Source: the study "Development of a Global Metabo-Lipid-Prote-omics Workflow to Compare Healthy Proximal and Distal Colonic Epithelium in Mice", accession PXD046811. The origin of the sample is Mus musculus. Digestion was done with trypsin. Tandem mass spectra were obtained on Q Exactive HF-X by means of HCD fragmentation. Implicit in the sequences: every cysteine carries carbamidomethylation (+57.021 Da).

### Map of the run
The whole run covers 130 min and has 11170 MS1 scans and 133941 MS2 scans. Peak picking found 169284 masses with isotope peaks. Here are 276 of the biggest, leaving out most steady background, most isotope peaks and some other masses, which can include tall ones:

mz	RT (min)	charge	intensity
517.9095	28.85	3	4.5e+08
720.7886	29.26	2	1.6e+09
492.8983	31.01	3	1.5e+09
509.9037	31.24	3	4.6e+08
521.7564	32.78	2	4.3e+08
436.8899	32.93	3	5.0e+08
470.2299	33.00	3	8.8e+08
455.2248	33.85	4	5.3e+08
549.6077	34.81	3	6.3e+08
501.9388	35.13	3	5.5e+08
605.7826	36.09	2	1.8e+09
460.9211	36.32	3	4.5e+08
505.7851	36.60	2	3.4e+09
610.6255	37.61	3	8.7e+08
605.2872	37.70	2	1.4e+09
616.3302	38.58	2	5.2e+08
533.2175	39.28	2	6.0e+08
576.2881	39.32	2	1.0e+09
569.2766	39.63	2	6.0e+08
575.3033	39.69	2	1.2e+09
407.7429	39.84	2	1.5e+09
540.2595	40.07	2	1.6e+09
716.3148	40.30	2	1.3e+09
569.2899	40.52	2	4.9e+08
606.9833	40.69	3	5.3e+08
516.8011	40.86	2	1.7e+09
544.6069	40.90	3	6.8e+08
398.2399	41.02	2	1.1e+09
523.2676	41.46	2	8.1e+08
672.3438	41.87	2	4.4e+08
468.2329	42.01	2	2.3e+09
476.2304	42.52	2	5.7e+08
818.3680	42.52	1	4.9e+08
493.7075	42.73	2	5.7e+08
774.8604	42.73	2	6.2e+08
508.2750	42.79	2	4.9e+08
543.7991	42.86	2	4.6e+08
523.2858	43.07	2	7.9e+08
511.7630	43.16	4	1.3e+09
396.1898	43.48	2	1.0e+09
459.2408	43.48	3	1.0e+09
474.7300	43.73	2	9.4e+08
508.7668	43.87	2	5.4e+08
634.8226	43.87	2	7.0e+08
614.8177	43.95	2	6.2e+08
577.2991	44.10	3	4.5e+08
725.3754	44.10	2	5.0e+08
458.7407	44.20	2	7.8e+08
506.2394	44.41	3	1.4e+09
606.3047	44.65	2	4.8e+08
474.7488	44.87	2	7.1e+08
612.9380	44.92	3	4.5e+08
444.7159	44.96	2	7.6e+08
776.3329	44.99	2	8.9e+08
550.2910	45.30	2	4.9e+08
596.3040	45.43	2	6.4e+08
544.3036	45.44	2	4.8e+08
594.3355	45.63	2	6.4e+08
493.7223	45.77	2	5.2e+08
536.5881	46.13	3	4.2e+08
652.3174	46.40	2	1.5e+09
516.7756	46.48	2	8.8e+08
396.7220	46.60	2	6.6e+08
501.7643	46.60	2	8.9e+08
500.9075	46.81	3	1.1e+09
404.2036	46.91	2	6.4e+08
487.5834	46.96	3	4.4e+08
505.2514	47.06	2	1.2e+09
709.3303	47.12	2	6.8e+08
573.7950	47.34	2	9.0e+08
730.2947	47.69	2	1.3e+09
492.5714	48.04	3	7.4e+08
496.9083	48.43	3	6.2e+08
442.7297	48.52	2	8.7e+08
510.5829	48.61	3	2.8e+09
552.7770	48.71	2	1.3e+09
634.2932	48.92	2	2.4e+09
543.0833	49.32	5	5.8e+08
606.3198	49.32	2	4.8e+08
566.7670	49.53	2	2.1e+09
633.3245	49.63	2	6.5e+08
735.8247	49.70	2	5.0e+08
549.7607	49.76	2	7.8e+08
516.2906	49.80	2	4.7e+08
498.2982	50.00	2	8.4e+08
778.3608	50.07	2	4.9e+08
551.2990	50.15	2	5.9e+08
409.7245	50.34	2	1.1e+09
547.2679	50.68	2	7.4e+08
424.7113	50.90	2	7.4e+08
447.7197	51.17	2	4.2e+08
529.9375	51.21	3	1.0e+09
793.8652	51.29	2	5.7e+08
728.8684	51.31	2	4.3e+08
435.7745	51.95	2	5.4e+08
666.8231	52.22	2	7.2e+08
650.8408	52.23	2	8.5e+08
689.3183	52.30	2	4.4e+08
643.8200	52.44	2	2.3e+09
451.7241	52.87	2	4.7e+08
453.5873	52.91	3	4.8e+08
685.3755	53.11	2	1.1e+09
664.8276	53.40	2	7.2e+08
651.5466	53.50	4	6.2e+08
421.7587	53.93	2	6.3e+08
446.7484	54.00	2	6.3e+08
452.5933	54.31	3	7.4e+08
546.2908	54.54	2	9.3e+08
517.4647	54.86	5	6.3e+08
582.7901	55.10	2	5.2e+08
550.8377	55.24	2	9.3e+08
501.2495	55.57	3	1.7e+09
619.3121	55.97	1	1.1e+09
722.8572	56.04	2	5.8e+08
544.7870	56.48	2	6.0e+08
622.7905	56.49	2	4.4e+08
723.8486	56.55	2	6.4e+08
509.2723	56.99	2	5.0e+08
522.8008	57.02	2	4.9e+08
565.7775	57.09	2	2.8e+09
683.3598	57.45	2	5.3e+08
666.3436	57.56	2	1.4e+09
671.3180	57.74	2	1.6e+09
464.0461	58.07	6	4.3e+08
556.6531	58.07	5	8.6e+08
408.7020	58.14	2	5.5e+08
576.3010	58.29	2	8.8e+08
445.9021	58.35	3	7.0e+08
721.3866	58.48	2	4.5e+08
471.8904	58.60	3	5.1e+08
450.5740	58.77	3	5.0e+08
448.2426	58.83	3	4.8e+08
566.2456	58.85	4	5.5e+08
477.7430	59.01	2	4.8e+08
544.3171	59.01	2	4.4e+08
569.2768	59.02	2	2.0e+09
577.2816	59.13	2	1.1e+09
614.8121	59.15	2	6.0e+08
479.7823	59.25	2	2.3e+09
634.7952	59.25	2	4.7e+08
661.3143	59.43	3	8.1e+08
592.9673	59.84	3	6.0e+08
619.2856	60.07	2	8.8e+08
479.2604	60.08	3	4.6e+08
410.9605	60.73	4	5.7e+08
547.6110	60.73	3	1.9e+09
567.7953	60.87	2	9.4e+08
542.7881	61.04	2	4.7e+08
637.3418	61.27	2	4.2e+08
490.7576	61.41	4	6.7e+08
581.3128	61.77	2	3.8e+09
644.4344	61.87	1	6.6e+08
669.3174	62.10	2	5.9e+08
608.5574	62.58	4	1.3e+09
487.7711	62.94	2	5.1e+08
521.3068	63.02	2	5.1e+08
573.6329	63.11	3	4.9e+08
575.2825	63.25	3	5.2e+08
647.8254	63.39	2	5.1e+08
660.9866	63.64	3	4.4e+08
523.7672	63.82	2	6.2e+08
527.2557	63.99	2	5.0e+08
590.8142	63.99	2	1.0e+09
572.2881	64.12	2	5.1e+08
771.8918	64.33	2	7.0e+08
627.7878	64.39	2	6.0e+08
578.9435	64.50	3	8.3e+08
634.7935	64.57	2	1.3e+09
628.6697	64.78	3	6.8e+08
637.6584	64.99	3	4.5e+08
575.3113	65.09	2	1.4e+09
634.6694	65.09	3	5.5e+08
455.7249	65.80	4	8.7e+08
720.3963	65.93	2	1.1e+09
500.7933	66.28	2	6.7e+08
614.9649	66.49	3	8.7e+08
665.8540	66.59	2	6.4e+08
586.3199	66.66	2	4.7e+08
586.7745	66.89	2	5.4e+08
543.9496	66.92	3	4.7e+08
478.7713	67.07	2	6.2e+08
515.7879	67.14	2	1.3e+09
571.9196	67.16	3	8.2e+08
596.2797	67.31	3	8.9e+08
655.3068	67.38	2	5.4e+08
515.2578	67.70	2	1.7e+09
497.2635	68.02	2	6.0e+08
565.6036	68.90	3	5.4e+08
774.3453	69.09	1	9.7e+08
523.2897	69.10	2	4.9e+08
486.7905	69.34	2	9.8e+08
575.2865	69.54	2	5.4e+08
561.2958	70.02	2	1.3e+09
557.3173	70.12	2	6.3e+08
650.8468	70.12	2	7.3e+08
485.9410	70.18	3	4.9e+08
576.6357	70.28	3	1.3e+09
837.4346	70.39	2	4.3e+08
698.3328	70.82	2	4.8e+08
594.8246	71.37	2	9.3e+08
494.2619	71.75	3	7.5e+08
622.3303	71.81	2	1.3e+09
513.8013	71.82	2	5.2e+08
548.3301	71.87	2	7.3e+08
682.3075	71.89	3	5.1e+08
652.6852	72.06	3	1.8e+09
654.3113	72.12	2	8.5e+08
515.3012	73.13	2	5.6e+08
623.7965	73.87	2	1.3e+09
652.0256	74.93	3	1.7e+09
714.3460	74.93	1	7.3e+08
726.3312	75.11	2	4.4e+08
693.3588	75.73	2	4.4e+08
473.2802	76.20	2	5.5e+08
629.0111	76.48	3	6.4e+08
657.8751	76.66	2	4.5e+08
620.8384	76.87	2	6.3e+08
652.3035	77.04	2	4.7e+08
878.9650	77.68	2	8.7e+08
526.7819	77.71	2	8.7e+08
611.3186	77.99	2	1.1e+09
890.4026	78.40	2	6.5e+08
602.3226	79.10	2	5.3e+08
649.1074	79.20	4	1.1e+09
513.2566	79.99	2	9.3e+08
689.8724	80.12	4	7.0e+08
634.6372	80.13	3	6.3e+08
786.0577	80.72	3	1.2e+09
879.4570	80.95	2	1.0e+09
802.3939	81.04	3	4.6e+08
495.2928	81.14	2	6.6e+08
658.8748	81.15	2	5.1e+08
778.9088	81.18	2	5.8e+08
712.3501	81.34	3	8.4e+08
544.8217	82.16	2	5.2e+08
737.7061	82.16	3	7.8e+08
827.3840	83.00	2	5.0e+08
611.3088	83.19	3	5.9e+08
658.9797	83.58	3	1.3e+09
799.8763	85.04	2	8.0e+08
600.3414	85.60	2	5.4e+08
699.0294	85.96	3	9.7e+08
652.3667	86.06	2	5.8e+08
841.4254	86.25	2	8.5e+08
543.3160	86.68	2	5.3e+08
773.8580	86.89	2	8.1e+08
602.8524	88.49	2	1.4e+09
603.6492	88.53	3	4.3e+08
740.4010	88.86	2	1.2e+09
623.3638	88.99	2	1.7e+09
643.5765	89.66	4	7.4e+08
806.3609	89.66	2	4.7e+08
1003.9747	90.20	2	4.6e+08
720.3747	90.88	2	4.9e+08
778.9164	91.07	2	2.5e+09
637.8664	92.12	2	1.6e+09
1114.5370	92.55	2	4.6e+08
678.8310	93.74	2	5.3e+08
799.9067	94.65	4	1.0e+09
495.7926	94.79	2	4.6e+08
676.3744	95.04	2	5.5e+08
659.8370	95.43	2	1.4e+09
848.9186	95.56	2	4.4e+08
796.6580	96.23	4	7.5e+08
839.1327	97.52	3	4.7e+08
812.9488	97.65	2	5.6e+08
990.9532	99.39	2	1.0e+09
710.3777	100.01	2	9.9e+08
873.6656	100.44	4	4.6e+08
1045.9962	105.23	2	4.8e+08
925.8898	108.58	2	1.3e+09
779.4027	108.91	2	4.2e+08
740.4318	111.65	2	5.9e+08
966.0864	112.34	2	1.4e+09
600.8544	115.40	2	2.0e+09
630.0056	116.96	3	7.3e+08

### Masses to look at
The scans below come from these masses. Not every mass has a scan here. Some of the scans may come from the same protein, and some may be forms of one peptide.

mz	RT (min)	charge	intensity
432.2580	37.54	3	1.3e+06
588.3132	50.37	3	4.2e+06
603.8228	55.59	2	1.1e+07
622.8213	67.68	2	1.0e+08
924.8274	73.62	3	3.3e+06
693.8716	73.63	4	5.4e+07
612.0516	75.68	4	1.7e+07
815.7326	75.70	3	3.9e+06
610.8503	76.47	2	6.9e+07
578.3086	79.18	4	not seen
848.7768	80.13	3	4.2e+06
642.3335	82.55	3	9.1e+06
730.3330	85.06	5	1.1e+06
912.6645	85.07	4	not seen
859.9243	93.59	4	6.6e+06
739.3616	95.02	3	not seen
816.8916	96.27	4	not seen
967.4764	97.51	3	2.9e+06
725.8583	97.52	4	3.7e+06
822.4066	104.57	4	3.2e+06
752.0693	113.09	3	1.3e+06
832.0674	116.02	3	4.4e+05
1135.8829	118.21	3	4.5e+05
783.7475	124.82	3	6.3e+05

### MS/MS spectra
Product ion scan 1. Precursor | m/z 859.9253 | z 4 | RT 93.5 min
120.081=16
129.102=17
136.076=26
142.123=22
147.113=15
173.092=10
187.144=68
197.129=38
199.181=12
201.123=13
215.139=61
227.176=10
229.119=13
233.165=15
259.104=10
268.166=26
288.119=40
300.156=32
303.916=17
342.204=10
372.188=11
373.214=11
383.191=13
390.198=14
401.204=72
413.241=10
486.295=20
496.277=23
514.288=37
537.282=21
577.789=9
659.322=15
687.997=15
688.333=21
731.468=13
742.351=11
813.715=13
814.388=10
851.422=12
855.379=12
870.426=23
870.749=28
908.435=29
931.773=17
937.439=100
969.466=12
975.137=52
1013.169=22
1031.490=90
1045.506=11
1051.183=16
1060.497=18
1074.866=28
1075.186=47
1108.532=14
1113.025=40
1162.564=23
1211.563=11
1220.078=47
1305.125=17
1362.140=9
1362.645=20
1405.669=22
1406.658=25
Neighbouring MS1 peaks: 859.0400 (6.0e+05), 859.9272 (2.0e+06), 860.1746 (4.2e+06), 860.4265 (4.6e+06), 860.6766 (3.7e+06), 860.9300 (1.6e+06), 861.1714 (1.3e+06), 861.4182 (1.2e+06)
Match: ITADLLSNGIDVYPQKEFDEDAEDRLVNEK 0.99
Matched peaks: 120.081 Imm-F, 129.102 y1-H2O, 136.076 Imm-Y, 147.113 y1, 173.092 internal TA, 187.144 a2, 197.129 b2-H2O, 199.181 internal LL-CO, 201.123 internal LS, 215.139 b2, 227.176 internal LL, 229.119 internal DL, 259.104 internal SNG, 268.166 b3-H2O, 288.119 internal TAD, 300.156 internal ADL, 342.204 internal DLL, 372.188 y3-H2O, 383.191 b4-H2O, 390.198 y3, 401.204 b4, 413.241 internal ADLL, 486.295 a5, 496.277 b5-H2O, 514.288 b5, 537.282 y9²⁺, 659.322 y11²⁺, 687.997 y17³⁺, 688.333 y17³⁺ iso1, 742.351 y18³⁺, 813.715 y20³⁺, 851.422 y21³⁺, 870.426 y22³⁺, 908.435 y23³⁺, 937.439 y24³⁺, 975.137 y25³⁺, 1031.490 y17²⁺, 1051.183 y27³⁺, 1074.866 y28³⁺, 1108.532 y29³⁺, 1113.025 y18²⁺, 1162.564 y19²⁺, 1211.563 y20-NH3²⁺, 1220.078 y20²⁺, 1305.125 y22²⁺, 1362.140 y23²⁺, 1362.645 y23²⁺ iso1, 1405.669 y24²⁺

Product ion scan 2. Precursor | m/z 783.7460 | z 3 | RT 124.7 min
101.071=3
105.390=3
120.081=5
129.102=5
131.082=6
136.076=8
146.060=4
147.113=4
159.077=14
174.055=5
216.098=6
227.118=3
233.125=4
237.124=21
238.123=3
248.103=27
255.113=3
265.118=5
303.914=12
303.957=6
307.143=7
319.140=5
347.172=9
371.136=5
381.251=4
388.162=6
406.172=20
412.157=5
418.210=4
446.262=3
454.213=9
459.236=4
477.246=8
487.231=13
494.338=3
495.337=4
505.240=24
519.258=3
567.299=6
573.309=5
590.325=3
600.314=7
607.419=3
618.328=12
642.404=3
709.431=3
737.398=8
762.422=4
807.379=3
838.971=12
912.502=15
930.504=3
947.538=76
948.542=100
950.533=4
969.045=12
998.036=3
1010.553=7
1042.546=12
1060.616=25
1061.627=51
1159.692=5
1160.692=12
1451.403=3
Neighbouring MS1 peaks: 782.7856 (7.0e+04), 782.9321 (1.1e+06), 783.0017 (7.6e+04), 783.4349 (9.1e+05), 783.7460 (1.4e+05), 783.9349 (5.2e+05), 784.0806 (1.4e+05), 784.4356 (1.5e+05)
Match: TYM[Oxidation]LFGSDRLELLAYLLGEK as its M+1 isotope 0.85
Matched peaks: 120.081 Imm-F, 129.102 y1-H2O, 136.076 Imm-Y, 147.113 y1, 237.124 a2, 265.118 b2, 412.157 b3, 446.262 y4, 709.431 y12²⁺, 838.971 y15²⁺, 912.502 y16²⁺, 969.045 y17²⁺, 1042.546 y18²⁺

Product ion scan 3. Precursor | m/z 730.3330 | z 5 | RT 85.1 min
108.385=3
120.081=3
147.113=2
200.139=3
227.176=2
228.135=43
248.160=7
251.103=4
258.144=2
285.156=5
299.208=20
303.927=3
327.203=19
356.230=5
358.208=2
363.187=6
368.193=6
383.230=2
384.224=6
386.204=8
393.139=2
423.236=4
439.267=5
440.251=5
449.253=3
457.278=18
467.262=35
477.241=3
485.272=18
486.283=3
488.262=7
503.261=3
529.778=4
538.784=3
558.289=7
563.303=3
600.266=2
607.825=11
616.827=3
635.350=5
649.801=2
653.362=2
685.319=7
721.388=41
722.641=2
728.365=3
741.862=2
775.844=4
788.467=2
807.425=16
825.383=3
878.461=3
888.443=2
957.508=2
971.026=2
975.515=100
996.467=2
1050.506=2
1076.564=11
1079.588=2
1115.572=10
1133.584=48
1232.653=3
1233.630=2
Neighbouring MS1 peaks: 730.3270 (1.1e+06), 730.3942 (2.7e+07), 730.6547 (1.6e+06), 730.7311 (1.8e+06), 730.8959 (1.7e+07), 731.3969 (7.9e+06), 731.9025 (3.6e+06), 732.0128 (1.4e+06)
Match: ERFPSLHGDCVALPNGDDGECRGNLFMDINNK 0.60
Matched peaks: 120.081 Imm-F, 147.113 y1, 600.266 b10²⁺, 649.801 b11²⁺, 685.319 b12²⁺, 741.862 b13²⁺, 825.383 y14-H2O²⁺

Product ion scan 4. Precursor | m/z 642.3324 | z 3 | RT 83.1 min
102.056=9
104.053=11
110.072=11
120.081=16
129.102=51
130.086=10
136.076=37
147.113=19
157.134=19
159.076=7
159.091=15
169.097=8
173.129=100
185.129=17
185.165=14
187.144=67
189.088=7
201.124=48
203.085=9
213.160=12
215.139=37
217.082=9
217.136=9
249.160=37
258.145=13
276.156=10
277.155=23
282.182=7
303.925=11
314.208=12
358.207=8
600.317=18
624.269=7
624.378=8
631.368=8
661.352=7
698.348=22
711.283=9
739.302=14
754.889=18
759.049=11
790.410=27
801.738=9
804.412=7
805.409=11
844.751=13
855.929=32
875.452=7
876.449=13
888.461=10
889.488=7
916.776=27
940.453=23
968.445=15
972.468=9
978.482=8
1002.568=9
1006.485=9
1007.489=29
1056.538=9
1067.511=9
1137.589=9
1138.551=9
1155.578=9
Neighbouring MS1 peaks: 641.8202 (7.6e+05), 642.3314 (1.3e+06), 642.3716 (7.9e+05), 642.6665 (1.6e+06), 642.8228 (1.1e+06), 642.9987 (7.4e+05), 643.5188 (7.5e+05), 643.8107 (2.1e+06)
Match: TLMALGSLAVTKN[Deamidated]DGNYR 0.95
Matched peaks: 104.053 Imm-M, 136.076 Imm-Y, 187.144 a2, 215.139 b2, 258.145 internal LGS, 624.269 y5, 698.348 y13²⁺, 739.302 y6, 754.889 y14²⁺, 790.410 y15²⁺, 855.929 y16²⁺, 968.445 y8, 1067.511 y9, 1138.551 y10

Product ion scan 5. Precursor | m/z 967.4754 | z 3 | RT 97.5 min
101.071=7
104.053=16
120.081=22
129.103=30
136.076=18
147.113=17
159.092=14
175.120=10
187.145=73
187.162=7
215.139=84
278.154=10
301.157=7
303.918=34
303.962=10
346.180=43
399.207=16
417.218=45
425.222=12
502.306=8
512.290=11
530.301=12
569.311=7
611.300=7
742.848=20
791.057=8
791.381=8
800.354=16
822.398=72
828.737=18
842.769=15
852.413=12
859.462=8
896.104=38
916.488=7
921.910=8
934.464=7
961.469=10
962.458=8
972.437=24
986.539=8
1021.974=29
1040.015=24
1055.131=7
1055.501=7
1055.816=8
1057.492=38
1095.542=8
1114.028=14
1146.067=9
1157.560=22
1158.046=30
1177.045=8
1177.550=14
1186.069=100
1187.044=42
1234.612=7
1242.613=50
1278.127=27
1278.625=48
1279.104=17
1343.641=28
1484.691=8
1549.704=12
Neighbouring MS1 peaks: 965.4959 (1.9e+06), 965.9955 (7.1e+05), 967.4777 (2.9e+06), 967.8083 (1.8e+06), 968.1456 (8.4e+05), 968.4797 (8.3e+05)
Against scan 4, the neutral mass is about 975.43 Da heavier. Shared peaks include scan 4's b2. Moved by the same mass, divided by the ion's charge: scan 4's y13²⁺ to 1186.069 (y21²⁺ here), y14²⁺ to 1242.613 (y22²⁺ here), y15²⁺ to 1278.127 (y23²⁺ here), y16²⁺ to 1343.641 (y24²⁺ here).
Match: TLMALGSLAVTKN[Deamidated]DGNYRGDPNWFMK 0.98
Matched peaks: 104.053 Imm-M, 120.081 Imm-F, 129.103 y1-H2O, 136.076 Imm-Y, 147.113 y1, 159.092 Imm-W, 187.145 a2, 215.139 b2, 278.154 y2, 346.180 b3, 399.207 b4-H2O, 417.218 b4, 425.222 y3, 502.306 a5, 512.290 b5-H2O, 530.301 b5, 569.311 b6-H2O, 611.300 y4, 742.848 y12²⁺, 800.354 y13²⁺, 822.398 y6, 852.413 y23³⁺, 921.910 y15²⁺, 961.469 precursor-H2O³⁺, 972.437 y16²⁺, 1021.974 y17²⁺, 1040.015 b20²⁺, 1057.492 y18²⁺, 1114.028 y19²⁺, 1157.560 y20²⁺, 1177.045 y21-H2O²⁺, 1177.550 y21-NH3²⁺, 1186.069 y21²⁺, 1242.613 y22²⁺, 1278.127 y23²⁺, 1278.625 y23²⁺ iso1, 1343.641 y24²⁺, 1484.691 y12

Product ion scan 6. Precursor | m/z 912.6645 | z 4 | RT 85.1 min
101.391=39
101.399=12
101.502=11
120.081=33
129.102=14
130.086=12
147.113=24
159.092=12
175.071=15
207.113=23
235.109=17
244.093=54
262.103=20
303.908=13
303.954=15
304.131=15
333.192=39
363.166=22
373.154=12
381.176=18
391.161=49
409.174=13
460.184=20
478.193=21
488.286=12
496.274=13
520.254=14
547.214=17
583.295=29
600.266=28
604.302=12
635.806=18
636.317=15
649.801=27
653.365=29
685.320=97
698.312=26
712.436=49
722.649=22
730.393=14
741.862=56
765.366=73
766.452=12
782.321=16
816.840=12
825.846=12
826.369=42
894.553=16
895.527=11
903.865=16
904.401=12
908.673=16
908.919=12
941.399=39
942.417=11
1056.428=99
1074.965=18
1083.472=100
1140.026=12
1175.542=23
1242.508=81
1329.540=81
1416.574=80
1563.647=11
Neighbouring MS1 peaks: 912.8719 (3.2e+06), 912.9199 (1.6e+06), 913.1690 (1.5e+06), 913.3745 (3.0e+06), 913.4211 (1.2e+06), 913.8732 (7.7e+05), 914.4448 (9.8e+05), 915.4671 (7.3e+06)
Match: ERFPSLHGDCVALPNGDDGECRGNLFMDINNK 0.90
Matched peaks: 120.081 Imm-F, 129.102 y1-H2O, 130.086 y1-NH3, 147.113 y1, 488.286 y4, 520.254 b9²⁺, 583.295 y10²⁺, 600.266 b10²⁺, 649.801 b11²⁺, 685.320 b12²⁺, 722.649 y19³⁺, 730.393 b6, 741.862 b13²⁺, 1074.965 b20-H2O²⁺, 1083.472 y19²⁺, 1140.026 y20²⁺, 1175.542 y21²⁺
Likely co-fragmented peptide: SSSFSSWDDGADSYWK (2+), giving 175.071 b2, 262.103 b3, 333.192 y2, 409.174 b4, 698.312 y5, 826.369 y7, 941.399 y8, 1056.428 y9, 1242.508 y10, 1329.540 y11, 1416.574 y12, 1563.647 y13

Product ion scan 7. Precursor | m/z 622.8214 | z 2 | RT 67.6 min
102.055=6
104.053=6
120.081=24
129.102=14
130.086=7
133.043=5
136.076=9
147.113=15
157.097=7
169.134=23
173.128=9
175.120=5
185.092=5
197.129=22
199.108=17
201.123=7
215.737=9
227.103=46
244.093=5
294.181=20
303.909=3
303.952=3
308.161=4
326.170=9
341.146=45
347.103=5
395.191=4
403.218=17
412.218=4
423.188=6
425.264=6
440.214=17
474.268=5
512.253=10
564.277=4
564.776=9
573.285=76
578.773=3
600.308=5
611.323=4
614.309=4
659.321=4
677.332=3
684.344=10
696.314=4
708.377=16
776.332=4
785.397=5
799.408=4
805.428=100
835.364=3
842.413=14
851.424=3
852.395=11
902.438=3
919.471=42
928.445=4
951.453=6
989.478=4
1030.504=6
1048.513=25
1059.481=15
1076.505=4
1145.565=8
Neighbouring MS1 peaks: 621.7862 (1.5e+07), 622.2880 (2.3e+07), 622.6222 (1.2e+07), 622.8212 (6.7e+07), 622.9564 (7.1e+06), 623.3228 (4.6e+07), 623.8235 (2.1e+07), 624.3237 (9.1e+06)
Match: VPENPPSMVFK 0.99
Matched peaks: 102.055 Imm-E, 104.053 Imm-M, 120.081 Imm-F, 129.102 y1-H2O, 130.086 y1-NH3, 147.113 y1, 157.097 internal PS-CO, 169.134 a2, 185.092 internal PS, 197.129 b2, 199.108 internal PE-CO, 227.103 internal PE, 244.093 internal EN, 294.181 y2, 308.161 b3-H2O, 326.170 b3, 341.146 internal PEN, 403.218 y7²⁺, 412.218 a4, 423.188 b4-NH3, 440.214 b4, 512.253 internal PPSMV, 564.277 y10-H2O²⁺, 564.776 y10-NH3²⁺, 573.285 y10²⁺, 611.323 y5, 614.309 precursor-NH3²⁺, 659.321 internal PPSMVF, 708.377 y6, 805.428 y7, 835.364 b8-NH3, 852.395 b8, 902.438 y8-NH3, 919.471 y8, 951.453 b9, 1030.504 y9-H2O, 1048.513 y9, 1145.565 y10

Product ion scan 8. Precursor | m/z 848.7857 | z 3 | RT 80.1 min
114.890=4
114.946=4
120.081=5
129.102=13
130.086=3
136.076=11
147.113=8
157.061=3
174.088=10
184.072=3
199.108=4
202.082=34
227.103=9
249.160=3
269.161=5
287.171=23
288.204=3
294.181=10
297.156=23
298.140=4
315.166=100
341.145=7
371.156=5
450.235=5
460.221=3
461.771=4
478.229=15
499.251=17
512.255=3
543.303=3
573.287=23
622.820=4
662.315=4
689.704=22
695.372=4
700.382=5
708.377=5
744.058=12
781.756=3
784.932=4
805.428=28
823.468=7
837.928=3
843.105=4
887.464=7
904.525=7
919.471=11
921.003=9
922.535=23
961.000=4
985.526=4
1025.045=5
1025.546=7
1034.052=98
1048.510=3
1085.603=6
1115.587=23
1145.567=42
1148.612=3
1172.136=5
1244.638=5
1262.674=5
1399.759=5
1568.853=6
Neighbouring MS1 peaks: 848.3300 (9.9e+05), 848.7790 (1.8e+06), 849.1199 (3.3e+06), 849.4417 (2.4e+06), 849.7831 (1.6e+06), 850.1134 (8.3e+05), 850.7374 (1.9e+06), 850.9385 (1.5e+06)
Compared with scan 7, this peptide measures about 1299.71 Da heavier. Recurring here: that scan's y1, y2, y6, y7, y8, y9, y10 and y10²⁺.
Match: NSLYPEGSKPVKVPENPPSMVFK 0.90
Matched peaks: 120.081 Imm-F, 129.102 y1-H2O, 130.086 y1-NH3, 136.076 Imm-Y, 147.113 y1, 174.088 a2, 184.072 b2-H2O, 199.108 internal PE-CO, 202.082 b2, 227.103 internal PE, 287.171 a3, 294.181 y2, 297.156 b3-H2O, 298.140 b3-NH3, 315.166 b3, 341.145 internal PEN, 371.156 internal PEGS, 450.235 a4, 460.221 b4-H2O, 478.229 b4, 499.251 internal PEGSK, 512.255 internal PPSMV, 573.287 y10²⁺, 622.820 y11²⁺, 700.382 b13²⁺, 708.377 y6, 744.058 y20³⁺, 781.756 y21³⁺, 784.932 y14²⁺, 805.428 y7, 843.105 precursor-NH3³⁺, 919.471 y8, 921.003 y17²⁺, 985.526 y18²⁺, 1025.045 y19-H2O²⁺, 1025.546 y19-NH3²⁺, 1034.052 y19²⁺, 1048.510 y9, 1115.587 y20²⁺, 1145.567 y10, 1244.638 y11, 1399.759 b13, 1568.853 y14

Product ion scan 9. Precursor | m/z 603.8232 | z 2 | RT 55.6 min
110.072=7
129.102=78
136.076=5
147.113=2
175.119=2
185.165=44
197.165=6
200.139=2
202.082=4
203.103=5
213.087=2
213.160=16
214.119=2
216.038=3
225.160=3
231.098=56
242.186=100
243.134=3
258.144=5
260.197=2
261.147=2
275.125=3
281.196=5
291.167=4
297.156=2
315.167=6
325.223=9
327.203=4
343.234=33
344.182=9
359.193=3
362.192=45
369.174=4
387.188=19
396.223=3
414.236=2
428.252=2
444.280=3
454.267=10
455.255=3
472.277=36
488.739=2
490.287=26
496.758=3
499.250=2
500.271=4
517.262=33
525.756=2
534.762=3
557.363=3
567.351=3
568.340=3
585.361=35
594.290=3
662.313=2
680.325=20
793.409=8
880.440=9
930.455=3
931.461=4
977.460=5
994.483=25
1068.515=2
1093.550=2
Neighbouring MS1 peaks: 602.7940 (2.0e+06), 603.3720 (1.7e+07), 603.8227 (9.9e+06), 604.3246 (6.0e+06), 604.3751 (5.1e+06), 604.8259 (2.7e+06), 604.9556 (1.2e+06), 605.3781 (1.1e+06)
Match: LVNSLYPEGSK 0.99
Matched peaks: 129.102 y1-H2O, 136.076 Imm-Y, 147.113 y1, 185.165 a2, 213.160 b2, 291.167 y3, 297.156 internal NSL-H2O, 315.167 internal NSL, 327.203 b3, 396.223 b4-H2O, 414.236 b4, 488.739 y9-H2O²⁺, 499.250 y5-H2O, 517.262 y5, 662.313 y6-H2O, 680.325 y6, 793.409 y7, 880.440 y8, 977.460 y9-NH3, 994.483 y9, 1093.550 y10

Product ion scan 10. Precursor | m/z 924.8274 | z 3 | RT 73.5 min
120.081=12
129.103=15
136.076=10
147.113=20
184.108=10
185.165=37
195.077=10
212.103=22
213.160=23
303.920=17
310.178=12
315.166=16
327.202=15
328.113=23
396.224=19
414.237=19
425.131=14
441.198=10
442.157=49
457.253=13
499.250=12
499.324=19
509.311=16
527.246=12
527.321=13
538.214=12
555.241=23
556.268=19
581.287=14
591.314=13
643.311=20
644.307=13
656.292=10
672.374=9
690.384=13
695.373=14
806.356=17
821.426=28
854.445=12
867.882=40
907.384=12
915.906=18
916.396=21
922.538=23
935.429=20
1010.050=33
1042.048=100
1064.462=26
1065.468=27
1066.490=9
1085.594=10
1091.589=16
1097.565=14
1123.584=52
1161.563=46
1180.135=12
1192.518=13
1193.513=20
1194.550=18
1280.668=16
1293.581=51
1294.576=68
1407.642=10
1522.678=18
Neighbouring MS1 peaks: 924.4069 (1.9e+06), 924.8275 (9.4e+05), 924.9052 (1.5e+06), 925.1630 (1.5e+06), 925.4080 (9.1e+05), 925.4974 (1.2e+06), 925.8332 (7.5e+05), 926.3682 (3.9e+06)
Compared with scan 9, the neutral mass is about 1565.83 Da heavier. The peaks in common include that scan's b2, b3, b4 and y1.
Match: LVNSLYPEGSKPVKVPENPPSM[Oxidation]VFK 0.90
Matched peaks: 120.081 Imm-F, 129.103 y1-H2O, 136.076 Imm-Y, 147.113 y1, 185.165 a2, 213.160 b2, 310.178 b3-NH3, 315.166 internal NSL, 327.202 b3, 396.224 b4-H2O, 414.237 b4, 499.250 internal PEGSK, 499.324 a5, 509.311 b5-H2O, 527.321 b5, 581.287 y10²⁺, 672.374 b6-H2O, 690.384 b6, 821.426 y7, 1010.050 y19-CH4SO²⁺, 1042.048 y19²⁺, 1091.589 y20-CH4SO²⁺, 1097.565 y10-CH4SO, 1123.584 y20²⁺, 1161.563 y10, 1180.135 y21²⁺, 1280.668 y23²⁺
Likely co-fragmented peptide: NPDDITQEEYGEFYK (2+), giving 212.103 b2, 442.157 b4, 555.241 b5, 643.311 y5, 656.292 b6, 1064.462 y8, 1192.518 y9

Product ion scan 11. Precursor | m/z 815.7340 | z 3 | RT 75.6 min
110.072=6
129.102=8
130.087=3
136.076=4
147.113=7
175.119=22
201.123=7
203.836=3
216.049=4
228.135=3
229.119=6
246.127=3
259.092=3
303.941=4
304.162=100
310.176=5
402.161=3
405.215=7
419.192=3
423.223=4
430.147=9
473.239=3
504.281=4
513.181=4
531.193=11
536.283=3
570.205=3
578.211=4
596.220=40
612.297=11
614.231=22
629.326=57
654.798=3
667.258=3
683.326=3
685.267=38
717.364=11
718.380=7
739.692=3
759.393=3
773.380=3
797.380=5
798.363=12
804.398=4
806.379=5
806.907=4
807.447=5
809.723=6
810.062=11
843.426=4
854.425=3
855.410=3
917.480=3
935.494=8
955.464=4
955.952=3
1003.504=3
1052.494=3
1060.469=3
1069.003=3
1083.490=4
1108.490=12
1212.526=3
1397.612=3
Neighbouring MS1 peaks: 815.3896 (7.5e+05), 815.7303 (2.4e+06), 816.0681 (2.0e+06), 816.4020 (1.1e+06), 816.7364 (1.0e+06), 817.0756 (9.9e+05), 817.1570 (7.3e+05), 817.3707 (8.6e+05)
Match: EVLGHSIAQLNAENDHPFYYK 0.99
Matched peaks: 110.072 Imm-H, 129.102 y1-H2O, 130.087 y1-NH3, 136.076 Imm-Y, 147.113 y1, 201.123 a2, 229.119 b2, 310.176 y2, 473.239 y3, 536.283 b5, 717.364 y5, 718.380 b7-H2O, 739.692 y19³⁺, 807.447 b8, 809.723 precursor-H2O³⁺, 810.062 precursor-NH3³⁺, 854.425 y6, 855.410 y14²⁺, 917.480 b9-H2O, 935.494 b9, 955.464 y16²⁺, 1052.494 y18²⁺, 1083.490 y8, 1212.526 y9, 1397.612 y11

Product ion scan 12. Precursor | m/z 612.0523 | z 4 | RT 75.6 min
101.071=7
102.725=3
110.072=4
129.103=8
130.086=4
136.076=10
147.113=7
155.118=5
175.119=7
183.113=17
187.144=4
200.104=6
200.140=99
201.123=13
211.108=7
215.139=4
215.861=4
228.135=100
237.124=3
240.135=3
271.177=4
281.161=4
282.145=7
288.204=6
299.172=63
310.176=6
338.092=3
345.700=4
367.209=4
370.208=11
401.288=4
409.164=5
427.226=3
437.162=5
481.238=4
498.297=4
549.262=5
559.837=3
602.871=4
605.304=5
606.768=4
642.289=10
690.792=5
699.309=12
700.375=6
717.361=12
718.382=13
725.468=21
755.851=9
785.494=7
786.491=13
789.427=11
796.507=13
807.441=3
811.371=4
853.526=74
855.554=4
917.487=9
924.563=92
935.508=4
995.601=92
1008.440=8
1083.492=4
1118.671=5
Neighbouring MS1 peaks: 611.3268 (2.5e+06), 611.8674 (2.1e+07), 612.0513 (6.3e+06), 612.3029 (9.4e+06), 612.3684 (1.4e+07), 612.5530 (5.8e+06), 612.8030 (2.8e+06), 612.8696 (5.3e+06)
Same neutral mass as scan 11, in a different charge state and at about the same time. The peaks in common include scan 11's b8, y1, y2, y5 and y8.
Match: EVLGHSIAQLNAENDHPFYYK 0.99
Matched peaks: 101.071 Imm-Q, 110.072 Imm-H, 129.103 y1-H2O, 130.086 y1-NH3, 136.076 Imm-Y, 147.113 y1, 201.123 a2, 211.108 b2-H2O, 237.124 y3²⁺, 310.176 y2, 605.304 b6-H2O, 606.768 y9²⁺, 642.289 y10²⁺, 690.792 y11-NH3²⁺, 699.309 y11²⁺, 717.361 y5, 718.382 b7-H2O, 755.851 y12²⁺, 789.427 b8-H2O, 807.441 b8, 811.371 y13-NH3²⁺, 917.487 b9-H2O, 1083.492 y8

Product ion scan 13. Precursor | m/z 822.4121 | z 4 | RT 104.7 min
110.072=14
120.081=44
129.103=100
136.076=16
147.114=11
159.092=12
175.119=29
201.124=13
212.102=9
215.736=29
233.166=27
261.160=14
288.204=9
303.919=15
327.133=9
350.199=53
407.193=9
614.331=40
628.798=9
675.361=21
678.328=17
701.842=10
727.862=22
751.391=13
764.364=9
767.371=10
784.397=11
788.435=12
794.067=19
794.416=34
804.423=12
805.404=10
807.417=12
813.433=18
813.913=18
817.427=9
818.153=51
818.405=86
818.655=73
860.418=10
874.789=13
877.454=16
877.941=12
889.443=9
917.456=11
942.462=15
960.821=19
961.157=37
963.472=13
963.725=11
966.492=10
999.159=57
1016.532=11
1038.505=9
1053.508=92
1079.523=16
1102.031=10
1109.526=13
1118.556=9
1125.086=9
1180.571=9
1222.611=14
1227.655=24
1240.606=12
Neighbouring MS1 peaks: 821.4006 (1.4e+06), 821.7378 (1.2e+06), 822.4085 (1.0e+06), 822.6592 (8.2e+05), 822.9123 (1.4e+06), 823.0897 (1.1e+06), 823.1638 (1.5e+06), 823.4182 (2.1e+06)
Match: KYDEELEERLVEWIVVQCGPDVGRPDR 0.90
Matched peaks: 136.076 Imm-Y, 159.092 Imm-W, 175.119 y1, 350.199 y6²⁺, 407.193 b3, 628.798 y11²⁺, 678.328 y12²⁺, 727.862 y13²⁺, 767.371 b12²⁺, 784.397 y14²⁺, 818.153 precursor-NH3⁴⁺, 818.405 precursor-NH3⁴⁺ iso1, 818.655 precursor-NH3⁴⁺ iso2, 860.418 b13²⁺, 874.789 y22³⁺, 877.454 y15²⁺, 960.821 y24³⁺, 961.157 y24³⁺ iso1, 966.492 b15²⁺, 999.159 y25³⁺, 1053.508 y26³⁺

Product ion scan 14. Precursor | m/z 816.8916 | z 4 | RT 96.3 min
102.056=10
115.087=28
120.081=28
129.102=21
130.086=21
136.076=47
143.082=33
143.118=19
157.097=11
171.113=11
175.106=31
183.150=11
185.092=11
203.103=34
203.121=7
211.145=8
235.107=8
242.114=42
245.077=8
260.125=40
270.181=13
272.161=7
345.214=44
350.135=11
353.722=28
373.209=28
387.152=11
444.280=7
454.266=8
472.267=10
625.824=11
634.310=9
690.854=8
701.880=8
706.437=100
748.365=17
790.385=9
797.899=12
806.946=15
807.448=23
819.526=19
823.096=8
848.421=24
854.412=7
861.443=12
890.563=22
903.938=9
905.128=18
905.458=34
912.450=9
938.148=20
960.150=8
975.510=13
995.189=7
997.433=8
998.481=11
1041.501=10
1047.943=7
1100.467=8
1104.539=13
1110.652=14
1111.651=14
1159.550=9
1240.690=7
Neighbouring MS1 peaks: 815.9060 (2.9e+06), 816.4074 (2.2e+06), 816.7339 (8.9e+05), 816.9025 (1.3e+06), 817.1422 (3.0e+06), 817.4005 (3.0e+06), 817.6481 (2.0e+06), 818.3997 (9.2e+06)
Match: AAEDYGVIKTDMFQTVDLYEGKDMAAVQR 0.90
Matched peaks: 102.056 Imm-E, 115.087 a2, 120.081 Imm-F, 136.076 Imm-Y, 143.082 b2, 270.181 internal GVI, 350.135 internal YEG, 387.152 b4, 634.310 y11²⁺, 690.854 y12²⁺, 748.365 y13²⁺, 790.385 y7, 797.899 y14²⁺, 848.421 y15²⁺, 903.938 y16-NH3²⁺, 912.450 y16²⁺, 960.150 y25³⁺, 975.510 y9, 998.481 y26³⁺, 1041.501 y27³⁺, 1104.539 y10, 1159.550 y20²⁺

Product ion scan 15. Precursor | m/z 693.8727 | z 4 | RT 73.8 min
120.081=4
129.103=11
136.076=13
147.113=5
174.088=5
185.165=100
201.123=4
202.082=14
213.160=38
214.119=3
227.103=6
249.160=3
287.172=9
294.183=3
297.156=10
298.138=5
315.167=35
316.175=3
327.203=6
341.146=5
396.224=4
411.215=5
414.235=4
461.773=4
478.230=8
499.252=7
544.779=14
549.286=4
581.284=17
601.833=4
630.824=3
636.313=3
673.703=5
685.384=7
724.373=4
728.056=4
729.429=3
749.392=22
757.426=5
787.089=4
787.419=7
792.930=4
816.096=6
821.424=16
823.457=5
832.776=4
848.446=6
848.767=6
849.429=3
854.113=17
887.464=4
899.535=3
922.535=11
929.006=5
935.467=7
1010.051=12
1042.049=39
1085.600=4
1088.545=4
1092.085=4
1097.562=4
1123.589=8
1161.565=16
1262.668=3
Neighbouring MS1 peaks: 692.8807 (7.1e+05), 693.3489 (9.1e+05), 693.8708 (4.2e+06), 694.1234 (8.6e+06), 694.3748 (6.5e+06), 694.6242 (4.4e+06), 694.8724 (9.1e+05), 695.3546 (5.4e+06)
The same neutral mass as scan 10, at another charge and at about the same time. The peaks in common include that scan's b3, b4, y1, y7, y10, y10²⁺, y19²⁺ and y20²⁺.
Match: LVNSLYPEGSKPVKVPENPPSM[Oxidation]VFK 0.99
Matched peaks: 120.081 Imm-F, 129.103 y1-H2O, 136.076 Imm-Y, 147.113 y1, 174.088 internal NS-CO, 185.165 a2, 201.123 internal SL, 202.082 internal NS, 213.160 b2, 214.119 internal VN, 227.103 internal PE, 294.183 y2, 297.156 internal NSL-H2O, 315.167 internal NSL, 327.203 b3, 341.146 internal PEN, 396.224 b4-H2O, 411.215 y7²⁺, 414.235 b4, 478.230 internal NSLY, 499.252 internal PEGSK, 549.286 y10-CH4SO²⁺, 581.284 y10²⁺, 630.824 y11²⁺, 724.373 y6, 749.392 y20³⁺, 757.426 y7-CH4SO, 787.089 y21³⁺, 787.419 y21³⁺ iso1, 792.930 y14²⁺, 816.096 y22³⁺, 821.424 y7, 854.113 y23³⁺, 929.006 y17²⁺, 935.467 y8, 1010.051 y19-CH4SO²⁺, 1042.049 y19²⁺, 1097.562 y10-CH4SO, 1123.589 y20²⁺, 1161.565 y10

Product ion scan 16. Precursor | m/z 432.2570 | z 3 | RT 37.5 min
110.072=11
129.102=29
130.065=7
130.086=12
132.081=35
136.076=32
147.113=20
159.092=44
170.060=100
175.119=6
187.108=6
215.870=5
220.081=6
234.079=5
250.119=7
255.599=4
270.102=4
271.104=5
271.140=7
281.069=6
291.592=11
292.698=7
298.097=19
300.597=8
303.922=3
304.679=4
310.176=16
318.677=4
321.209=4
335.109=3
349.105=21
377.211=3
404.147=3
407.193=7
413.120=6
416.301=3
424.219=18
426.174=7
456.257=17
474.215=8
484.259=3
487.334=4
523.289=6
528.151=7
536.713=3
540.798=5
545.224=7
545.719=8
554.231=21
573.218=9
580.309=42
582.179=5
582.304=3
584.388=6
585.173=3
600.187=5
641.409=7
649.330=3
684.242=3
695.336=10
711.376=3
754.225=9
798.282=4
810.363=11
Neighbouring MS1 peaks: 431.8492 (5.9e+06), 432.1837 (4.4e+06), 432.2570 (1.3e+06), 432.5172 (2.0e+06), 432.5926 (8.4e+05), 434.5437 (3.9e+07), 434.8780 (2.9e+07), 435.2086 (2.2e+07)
Match: RLADPTGPALKR 0.90
Matched peaks: 175.119 y1, 292.698 y5²⁺, 318.677 b6-H2O²⁺, 321.209 y6²⁺, 416.301 y3, 456.257 b4, 487.334 y4, 584.388 y5, 641.409 y6, 711.376 b7

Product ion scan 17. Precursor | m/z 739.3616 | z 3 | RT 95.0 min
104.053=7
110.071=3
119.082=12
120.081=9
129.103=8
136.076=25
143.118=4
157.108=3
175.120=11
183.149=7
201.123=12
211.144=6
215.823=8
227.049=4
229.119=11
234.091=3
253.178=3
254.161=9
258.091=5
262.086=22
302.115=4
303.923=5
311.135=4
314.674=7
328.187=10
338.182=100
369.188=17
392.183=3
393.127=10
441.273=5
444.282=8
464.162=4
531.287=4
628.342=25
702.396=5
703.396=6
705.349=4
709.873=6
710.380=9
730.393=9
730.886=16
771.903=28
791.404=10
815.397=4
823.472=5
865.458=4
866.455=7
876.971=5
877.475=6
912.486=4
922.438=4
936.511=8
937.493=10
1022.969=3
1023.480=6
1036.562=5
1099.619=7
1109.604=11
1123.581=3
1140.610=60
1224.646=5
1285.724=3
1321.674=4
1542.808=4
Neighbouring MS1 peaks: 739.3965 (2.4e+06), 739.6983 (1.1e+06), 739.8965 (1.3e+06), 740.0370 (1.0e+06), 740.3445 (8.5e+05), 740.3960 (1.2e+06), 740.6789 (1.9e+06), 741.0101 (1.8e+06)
Match: TCMAPLPCSVYLIEHPSLK 0.90
Matched peaks: 104.053 Imm-M, 110.071 Imm-H, 129.103 y1-H2O, 136.076 Imm-Y, 234.091 a2, 262.086 b2, 393.127 b3, 444.282 y4, 464.162 b4, 710.380 y6, 771.903 y13²⁺, 823.472 y7, 876.971 y15²⁺, 877.475 y15²⁺ iso1, 912.486 y16²⁺, 1099.619 y9, 1285.724 y11, 1542.808 y13

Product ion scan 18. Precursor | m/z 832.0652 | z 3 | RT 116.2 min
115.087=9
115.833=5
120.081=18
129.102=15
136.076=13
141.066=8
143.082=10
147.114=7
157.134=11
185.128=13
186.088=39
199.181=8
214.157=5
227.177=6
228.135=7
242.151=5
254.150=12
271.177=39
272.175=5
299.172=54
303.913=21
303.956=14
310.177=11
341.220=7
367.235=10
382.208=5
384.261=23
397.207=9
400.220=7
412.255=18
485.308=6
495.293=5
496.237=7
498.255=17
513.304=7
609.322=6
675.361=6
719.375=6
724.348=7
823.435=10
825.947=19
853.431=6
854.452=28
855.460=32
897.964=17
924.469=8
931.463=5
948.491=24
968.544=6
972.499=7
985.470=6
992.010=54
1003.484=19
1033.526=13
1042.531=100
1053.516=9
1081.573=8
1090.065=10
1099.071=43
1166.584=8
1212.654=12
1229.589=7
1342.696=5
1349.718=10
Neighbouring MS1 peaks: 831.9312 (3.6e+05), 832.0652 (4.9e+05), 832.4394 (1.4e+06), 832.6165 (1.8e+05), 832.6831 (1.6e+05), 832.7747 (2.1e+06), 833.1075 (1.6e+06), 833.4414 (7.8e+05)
Match: AAEDYGVIKTDMFQTVDLYEGK as its M+1 isotope 0.55 or AAEDYGVIKTDMFQ[Deamidated]TVDLYEGK 0.30
The extra dalton could be deamidation or an isotope peak.
Matched peaks, assuming the first: 115.087 a2, 120.081 Imm-F, 129.102 y1-H2O, 136.076 Imm-Y, 143.082 b2, 147.114 y1, 496.237 y4, 609.322 y5, 724.348 y6, 823.435 y7, 924.469 y8, 972.499 y17²⁺

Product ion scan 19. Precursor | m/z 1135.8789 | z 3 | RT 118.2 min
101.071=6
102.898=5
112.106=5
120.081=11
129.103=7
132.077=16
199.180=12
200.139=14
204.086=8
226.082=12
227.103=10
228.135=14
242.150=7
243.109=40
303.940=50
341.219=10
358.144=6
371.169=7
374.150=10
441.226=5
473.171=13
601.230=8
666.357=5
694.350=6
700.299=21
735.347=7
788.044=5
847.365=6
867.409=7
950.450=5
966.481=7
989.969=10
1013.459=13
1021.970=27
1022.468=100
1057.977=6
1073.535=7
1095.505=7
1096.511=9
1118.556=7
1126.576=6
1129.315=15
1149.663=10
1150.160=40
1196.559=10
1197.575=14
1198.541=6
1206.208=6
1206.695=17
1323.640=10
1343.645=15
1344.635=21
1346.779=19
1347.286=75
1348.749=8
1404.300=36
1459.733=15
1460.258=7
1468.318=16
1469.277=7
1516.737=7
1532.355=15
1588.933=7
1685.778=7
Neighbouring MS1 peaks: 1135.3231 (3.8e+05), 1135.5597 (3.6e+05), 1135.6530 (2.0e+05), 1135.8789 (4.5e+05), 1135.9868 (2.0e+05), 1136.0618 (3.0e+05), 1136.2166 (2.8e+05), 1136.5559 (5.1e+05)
Match: NQMNGTLTAVESFLTIN[Deamidated]TGPEGLCIHDGTWK 0.45 or NQMN[Deamidated]GTLTAVESFLTINTGPEGLCIHDGTWK 0.10
The fragments leave the site open.
Matched peaks, assuming the first: 101.071 Imm-Q, 120.081 Imm-F, 129.103 y1-H2O, 226.082 b2-NH3, 243.109 b2, 374.150 b3, 735.347 y13²⁺, 950.450 y17²⁺, 1459.733 y27²⁺, 1516.737 y28²⁺, 1685.778 y15

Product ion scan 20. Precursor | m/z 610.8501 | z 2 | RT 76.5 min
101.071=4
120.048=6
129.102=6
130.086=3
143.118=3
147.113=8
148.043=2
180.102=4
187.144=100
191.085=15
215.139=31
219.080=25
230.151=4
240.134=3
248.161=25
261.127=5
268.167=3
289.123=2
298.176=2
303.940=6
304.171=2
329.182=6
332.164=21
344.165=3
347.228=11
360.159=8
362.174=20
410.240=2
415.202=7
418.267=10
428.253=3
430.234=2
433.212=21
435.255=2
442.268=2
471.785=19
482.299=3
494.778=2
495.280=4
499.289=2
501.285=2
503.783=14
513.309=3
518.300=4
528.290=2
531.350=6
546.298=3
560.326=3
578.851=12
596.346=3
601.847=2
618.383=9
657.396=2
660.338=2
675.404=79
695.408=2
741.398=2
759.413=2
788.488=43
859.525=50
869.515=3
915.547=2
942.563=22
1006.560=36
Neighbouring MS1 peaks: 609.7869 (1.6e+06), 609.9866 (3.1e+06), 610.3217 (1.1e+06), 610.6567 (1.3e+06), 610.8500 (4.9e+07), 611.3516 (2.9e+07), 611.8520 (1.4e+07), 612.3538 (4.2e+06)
Relative to scan 5, the neutral mass is about 1679.72 Da lighter. Recurring here: scan 5's b2 and y1. Shifted by that mass, divided by the ion's charge: that scan's y24²⁺ to 503.783 (y10²⁺ here).
Match: TLM[Oxidation]ALGSLAVTK 0.99
Matched peaks: 129.102 y1-H2O, 130.086 y1-NH3, 147.113 y1, 187.144 a2, 191.085 internal M[Oxidation]A-CO, 215.139 b2, 219.080 internal M[Oxidation]A, 230.151 y2-H2O, 248.161 y2, 261.127 internal LM[Oxidation], 298.176 b3-CH4SO, 329.182 internal ALGS, 332.164 internal LM[Oxidation]A, 344.165 b3-H2O, 347.228 y3, 362.174 b3, 415.202 b4-H2O, 418.267 y4, 433.212 b4, 471.785 y10-CH4SO²⁺, 482.299 b5-CH4SO, 494.778 y10-H2O²⁺, 503.783 y10²⁺, 518.300 a5, 528.290 b5-H2O, 531.350 y5, 546.298 b5, 560.326 y11²⁺, 578.851 precursor-CH4SO²⁺, 601.847 precursor-H2O²⁺, 618.383 y6, 657.396 y7-H2O, 675.404 y7, 788.488 y8, 859.525 y9, 942.563 y10-CH4SO, 1006.560 y10

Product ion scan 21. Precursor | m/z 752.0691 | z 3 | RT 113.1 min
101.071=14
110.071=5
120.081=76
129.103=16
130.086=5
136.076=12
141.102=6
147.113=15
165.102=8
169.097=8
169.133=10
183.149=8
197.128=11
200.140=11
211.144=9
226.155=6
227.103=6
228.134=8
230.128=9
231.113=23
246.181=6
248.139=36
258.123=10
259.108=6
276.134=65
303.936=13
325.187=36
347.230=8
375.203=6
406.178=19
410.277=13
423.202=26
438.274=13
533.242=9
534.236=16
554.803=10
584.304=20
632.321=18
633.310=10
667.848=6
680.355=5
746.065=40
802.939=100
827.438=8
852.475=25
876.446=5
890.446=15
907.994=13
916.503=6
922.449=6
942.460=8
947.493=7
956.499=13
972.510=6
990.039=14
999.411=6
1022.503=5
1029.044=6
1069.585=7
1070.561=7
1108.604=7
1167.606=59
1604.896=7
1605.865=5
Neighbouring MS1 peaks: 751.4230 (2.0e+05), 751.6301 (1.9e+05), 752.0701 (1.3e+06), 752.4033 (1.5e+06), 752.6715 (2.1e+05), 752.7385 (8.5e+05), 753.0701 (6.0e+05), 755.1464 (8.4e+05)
Match: QFFQVPLNIPKDFFGETVK 0.99
Matched peaks: 101.071 a1, 120.081 Imm-F, 129.103 y1-H2O, 130.086 y1-NH3, 147.113 y1, 169.133 internal VP-CO, 183.149 internal PL-CO, 197.128 internal VP, 200.140 internal QV-CO, 211.144 internal PL, 226.155 internal PK, 228.134 internal QV, 230.128 y4-NH3²⁺, 246.181 y2, 248.139 a2, 258.123 b2-H2O, 259.108 b2-NH3, 276.134 b2, 325.187 internal QVP, 347.230 y3, 375.203 internal FQV, 406.178 b3-NH3, 423.202 b3, 438.274 internal QVPL, 534.236 b4-NH3, 584.304 y10²⁺, 632.321 b5-H2O, 633.310 b5-NH3, 680.355 y6, 746.065 precursor-H2O³⁺, 802.939 y14²⁺, 827.438 y7, 852.475 y15²⁺, 907.994 y16-NH3²⁺, 916.503 y16²⁺, 942.460 y8, 956.499 b8-H2O, 990.039 y17²⁺, 1069.585 b9-H2O, 1070.561 y9, 1167.606 y10

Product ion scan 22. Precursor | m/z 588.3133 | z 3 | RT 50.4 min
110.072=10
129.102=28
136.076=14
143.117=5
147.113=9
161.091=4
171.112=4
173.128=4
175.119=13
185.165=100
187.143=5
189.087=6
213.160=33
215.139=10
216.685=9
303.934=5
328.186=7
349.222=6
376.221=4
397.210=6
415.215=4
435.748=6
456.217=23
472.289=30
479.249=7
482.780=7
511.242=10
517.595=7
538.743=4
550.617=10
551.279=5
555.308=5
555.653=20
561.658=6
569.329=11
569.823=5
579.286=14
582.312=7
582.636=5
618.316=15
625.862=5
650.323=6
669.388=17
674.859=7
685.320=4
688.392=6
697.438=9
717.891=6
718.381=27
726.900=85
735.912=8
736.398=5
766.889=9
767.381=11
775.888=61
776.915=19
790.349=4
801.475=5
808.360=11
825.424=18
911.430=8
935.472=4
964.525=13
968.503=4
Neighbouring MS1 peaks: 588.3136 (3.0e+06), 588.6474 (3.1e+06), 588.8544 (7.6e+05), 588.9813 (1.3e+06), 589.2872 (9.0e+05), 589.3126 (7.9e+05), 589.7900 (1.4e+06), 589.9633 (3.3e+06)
Match: LVDSLSQRS[Phospho]PKPSLR 0.80 or LVDSLS[Phospho]QRSPKPSLR 0.15
The fragments leave the site open.
Matched peaks, assuming the first: 175.119 y1, 185.165 a2, 213.160 b2, 328.186 b3, 349.222 y6²⁺, 397.210 b4-H2O, 415.215 b4, 472.289 y4, 517.595 y13³⁺, 550.617 y14³⁺, 555.653 precursor-H3PO4³⁺, 569.329 y10-H3PO4²⁺, 582.312 precursor-H2O³⁺, 582.636 precursor-NH3³⁺, 618.316 y10²⁺, 669.388 y12-H3PO4²⁺, 674.859 y11²⁺, 697.438 y6, 718.381 y12²⁺, 726.900 y13-H3PO4²⁺, 766.889 y13-H2O²⁺, 767.381 y13-NH3²⁺, 775.888 y13²⁺, 825.424 y14²⁺

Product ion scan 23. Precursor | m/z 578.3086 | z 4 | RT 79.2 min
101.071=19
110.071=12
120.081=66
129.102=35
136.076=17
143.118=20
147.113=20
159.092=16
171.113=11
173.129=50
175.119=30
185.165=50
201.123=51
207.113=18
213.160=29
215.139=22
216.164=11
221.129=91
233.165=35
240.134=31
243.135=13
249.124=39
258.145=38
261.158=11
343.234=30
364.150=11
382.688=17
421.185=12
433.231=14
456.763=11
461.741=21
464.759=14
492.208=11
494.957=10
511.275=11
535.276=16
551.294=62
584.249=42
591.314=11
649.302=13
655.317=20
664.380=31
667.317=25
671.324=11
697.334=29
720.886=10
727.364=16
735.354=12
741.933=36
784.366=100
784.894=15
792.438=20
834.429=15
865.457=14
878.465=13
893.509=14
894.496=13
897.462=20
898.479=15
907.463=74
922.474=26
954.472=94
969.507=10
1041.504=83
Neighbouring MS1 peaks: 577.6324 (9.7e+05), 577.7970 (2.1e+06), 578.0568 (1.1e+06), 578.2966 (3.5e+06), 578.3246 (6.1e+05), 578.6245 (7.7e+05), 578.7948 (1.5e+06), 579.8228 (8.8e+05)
Match: LVEWIVVQCGPDVGRPDRGR as its M+2 isotope 0.90
Matched peaks: 101.071 Imm-Q, 159.092 Imm-W, 175.119 y1, 185.165 a2, 213.160 b2, 243.135 y4-H2O²⁺, 456.763 y8²⁺, 591.314 y11²⁺, 671.324 y12²⁺, 735.354 y13²⁺, 784.894 y14²⁺, 834.429 y15²⁺, 894.496 y8-H2O

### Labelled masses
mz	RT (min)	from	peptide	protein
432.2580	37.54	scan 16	RLADPTGPALKR	Septin9
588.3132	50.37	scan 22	LVDSLSQRS[Phospho]PKPSLR (site uncertain)	Septin9
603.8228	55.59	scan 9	LVNSLYPEGSK	Tagln
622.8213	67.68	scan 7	VPENPPSMVFK	Tagln
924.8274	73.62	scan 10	LVNSLYPEGSKPVKVPENPPSM[Oxidation]VFK	Tagln
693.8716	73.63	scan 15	LVNSLYPEGSKPVKVPENPPSM[Oxidation]VFK	Tagln
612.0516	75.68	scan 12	EVLGHSIAQLNAENDHPFYYK	Kng1
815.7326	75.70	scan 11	EVLGHSIAQLNAENDHPFYYK	Kng1
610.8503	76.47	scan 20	TLM[Oxidation]ALGSLAVTK	Tagln
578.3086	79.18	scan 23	LVEWIVVQCGPDVGRPDRGR as its M+2 isotope	Tagln
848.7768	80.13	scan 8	NSLYPEGSKPVKVPENPPSMVFK	Tagln
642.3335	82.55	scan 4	TLMALGSLAVTKN[Deamidated]DGNYR	Tagln
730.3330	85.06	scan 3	ERFPSLHGDCVALPNGDDGECRGNLFMDINNK (uncertain)	Kng1, if the peptide is right
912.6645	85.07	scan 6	ERFPSLHGDCVALPNGDDGECRGNLFMDINNK	Kng1
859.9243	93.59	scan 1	ITADLLSNGIDVYPQKEFDEDAEDRLVNEK	Septin9
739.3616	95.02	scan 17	TCMAPLPCSVYLIEHPSLK	Aspa
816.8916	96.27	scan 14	AAEDYGVIKTDMFQTVDLYEGKDMAAVQR	Tagln
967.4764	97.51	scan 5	TLMALGSLAVTKN[Deamidated]DGNYRGDPNWFMK	Tagln
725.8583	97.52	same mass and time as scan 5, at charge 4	TLMALGSLAVTKN[Deamidated]DGNYRGDPNWFMK	Tagln
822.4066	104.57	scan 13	KYDEELEERLVEWIVVQCGPDVGRPDR	Tagln
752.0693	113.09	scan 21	QFFQVPLNIPKDFFGETVK	Gstk1
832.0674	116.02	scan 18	AAEDYGVIKTDMFQTVDLYEGK as its M+1 isotope (uncertain)	Tagln
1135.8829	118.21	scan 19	NQMNGTLTAVESFLTIN[Deamidated]TGPEGLCIHDGTWK (only a guess)	Sccpdh, if the peptide is right
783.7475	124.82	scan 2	TYM[Oxidation]LFGSDRLELLAYLLGEK as its M+1 isotope	Gstk1

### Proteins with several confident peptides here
- Scans 1, 16 and 22: 3 peptides of Septin-9 (Septin9, Q80UG5). These scans cover residues 18-29, 77-91 and 459-488 of its 583 residues.
- Scans 2 and 21: 2 peptides of Glutathione S-transferase kappa 1 (Gstk1, Q9DCM2). These scans cover residues 75-93 and 194-213 of its 226 residues.
- Scans 4, 5, 7, 8, 9, 10, 13, 14, 15, 18, 20 and 23: 11 peptides of Transgelin (Tagln, P37804). These scans cover residues 21-49, 65-89 and 100-154 of its 201 residues.
- Scans 6, 11 and 12: 2 peptides of Kininogen-1 (Kng1, O08677). These scans cover residues 208-239 and 279-299 of its 661 residues. Scan 3 may belong here too.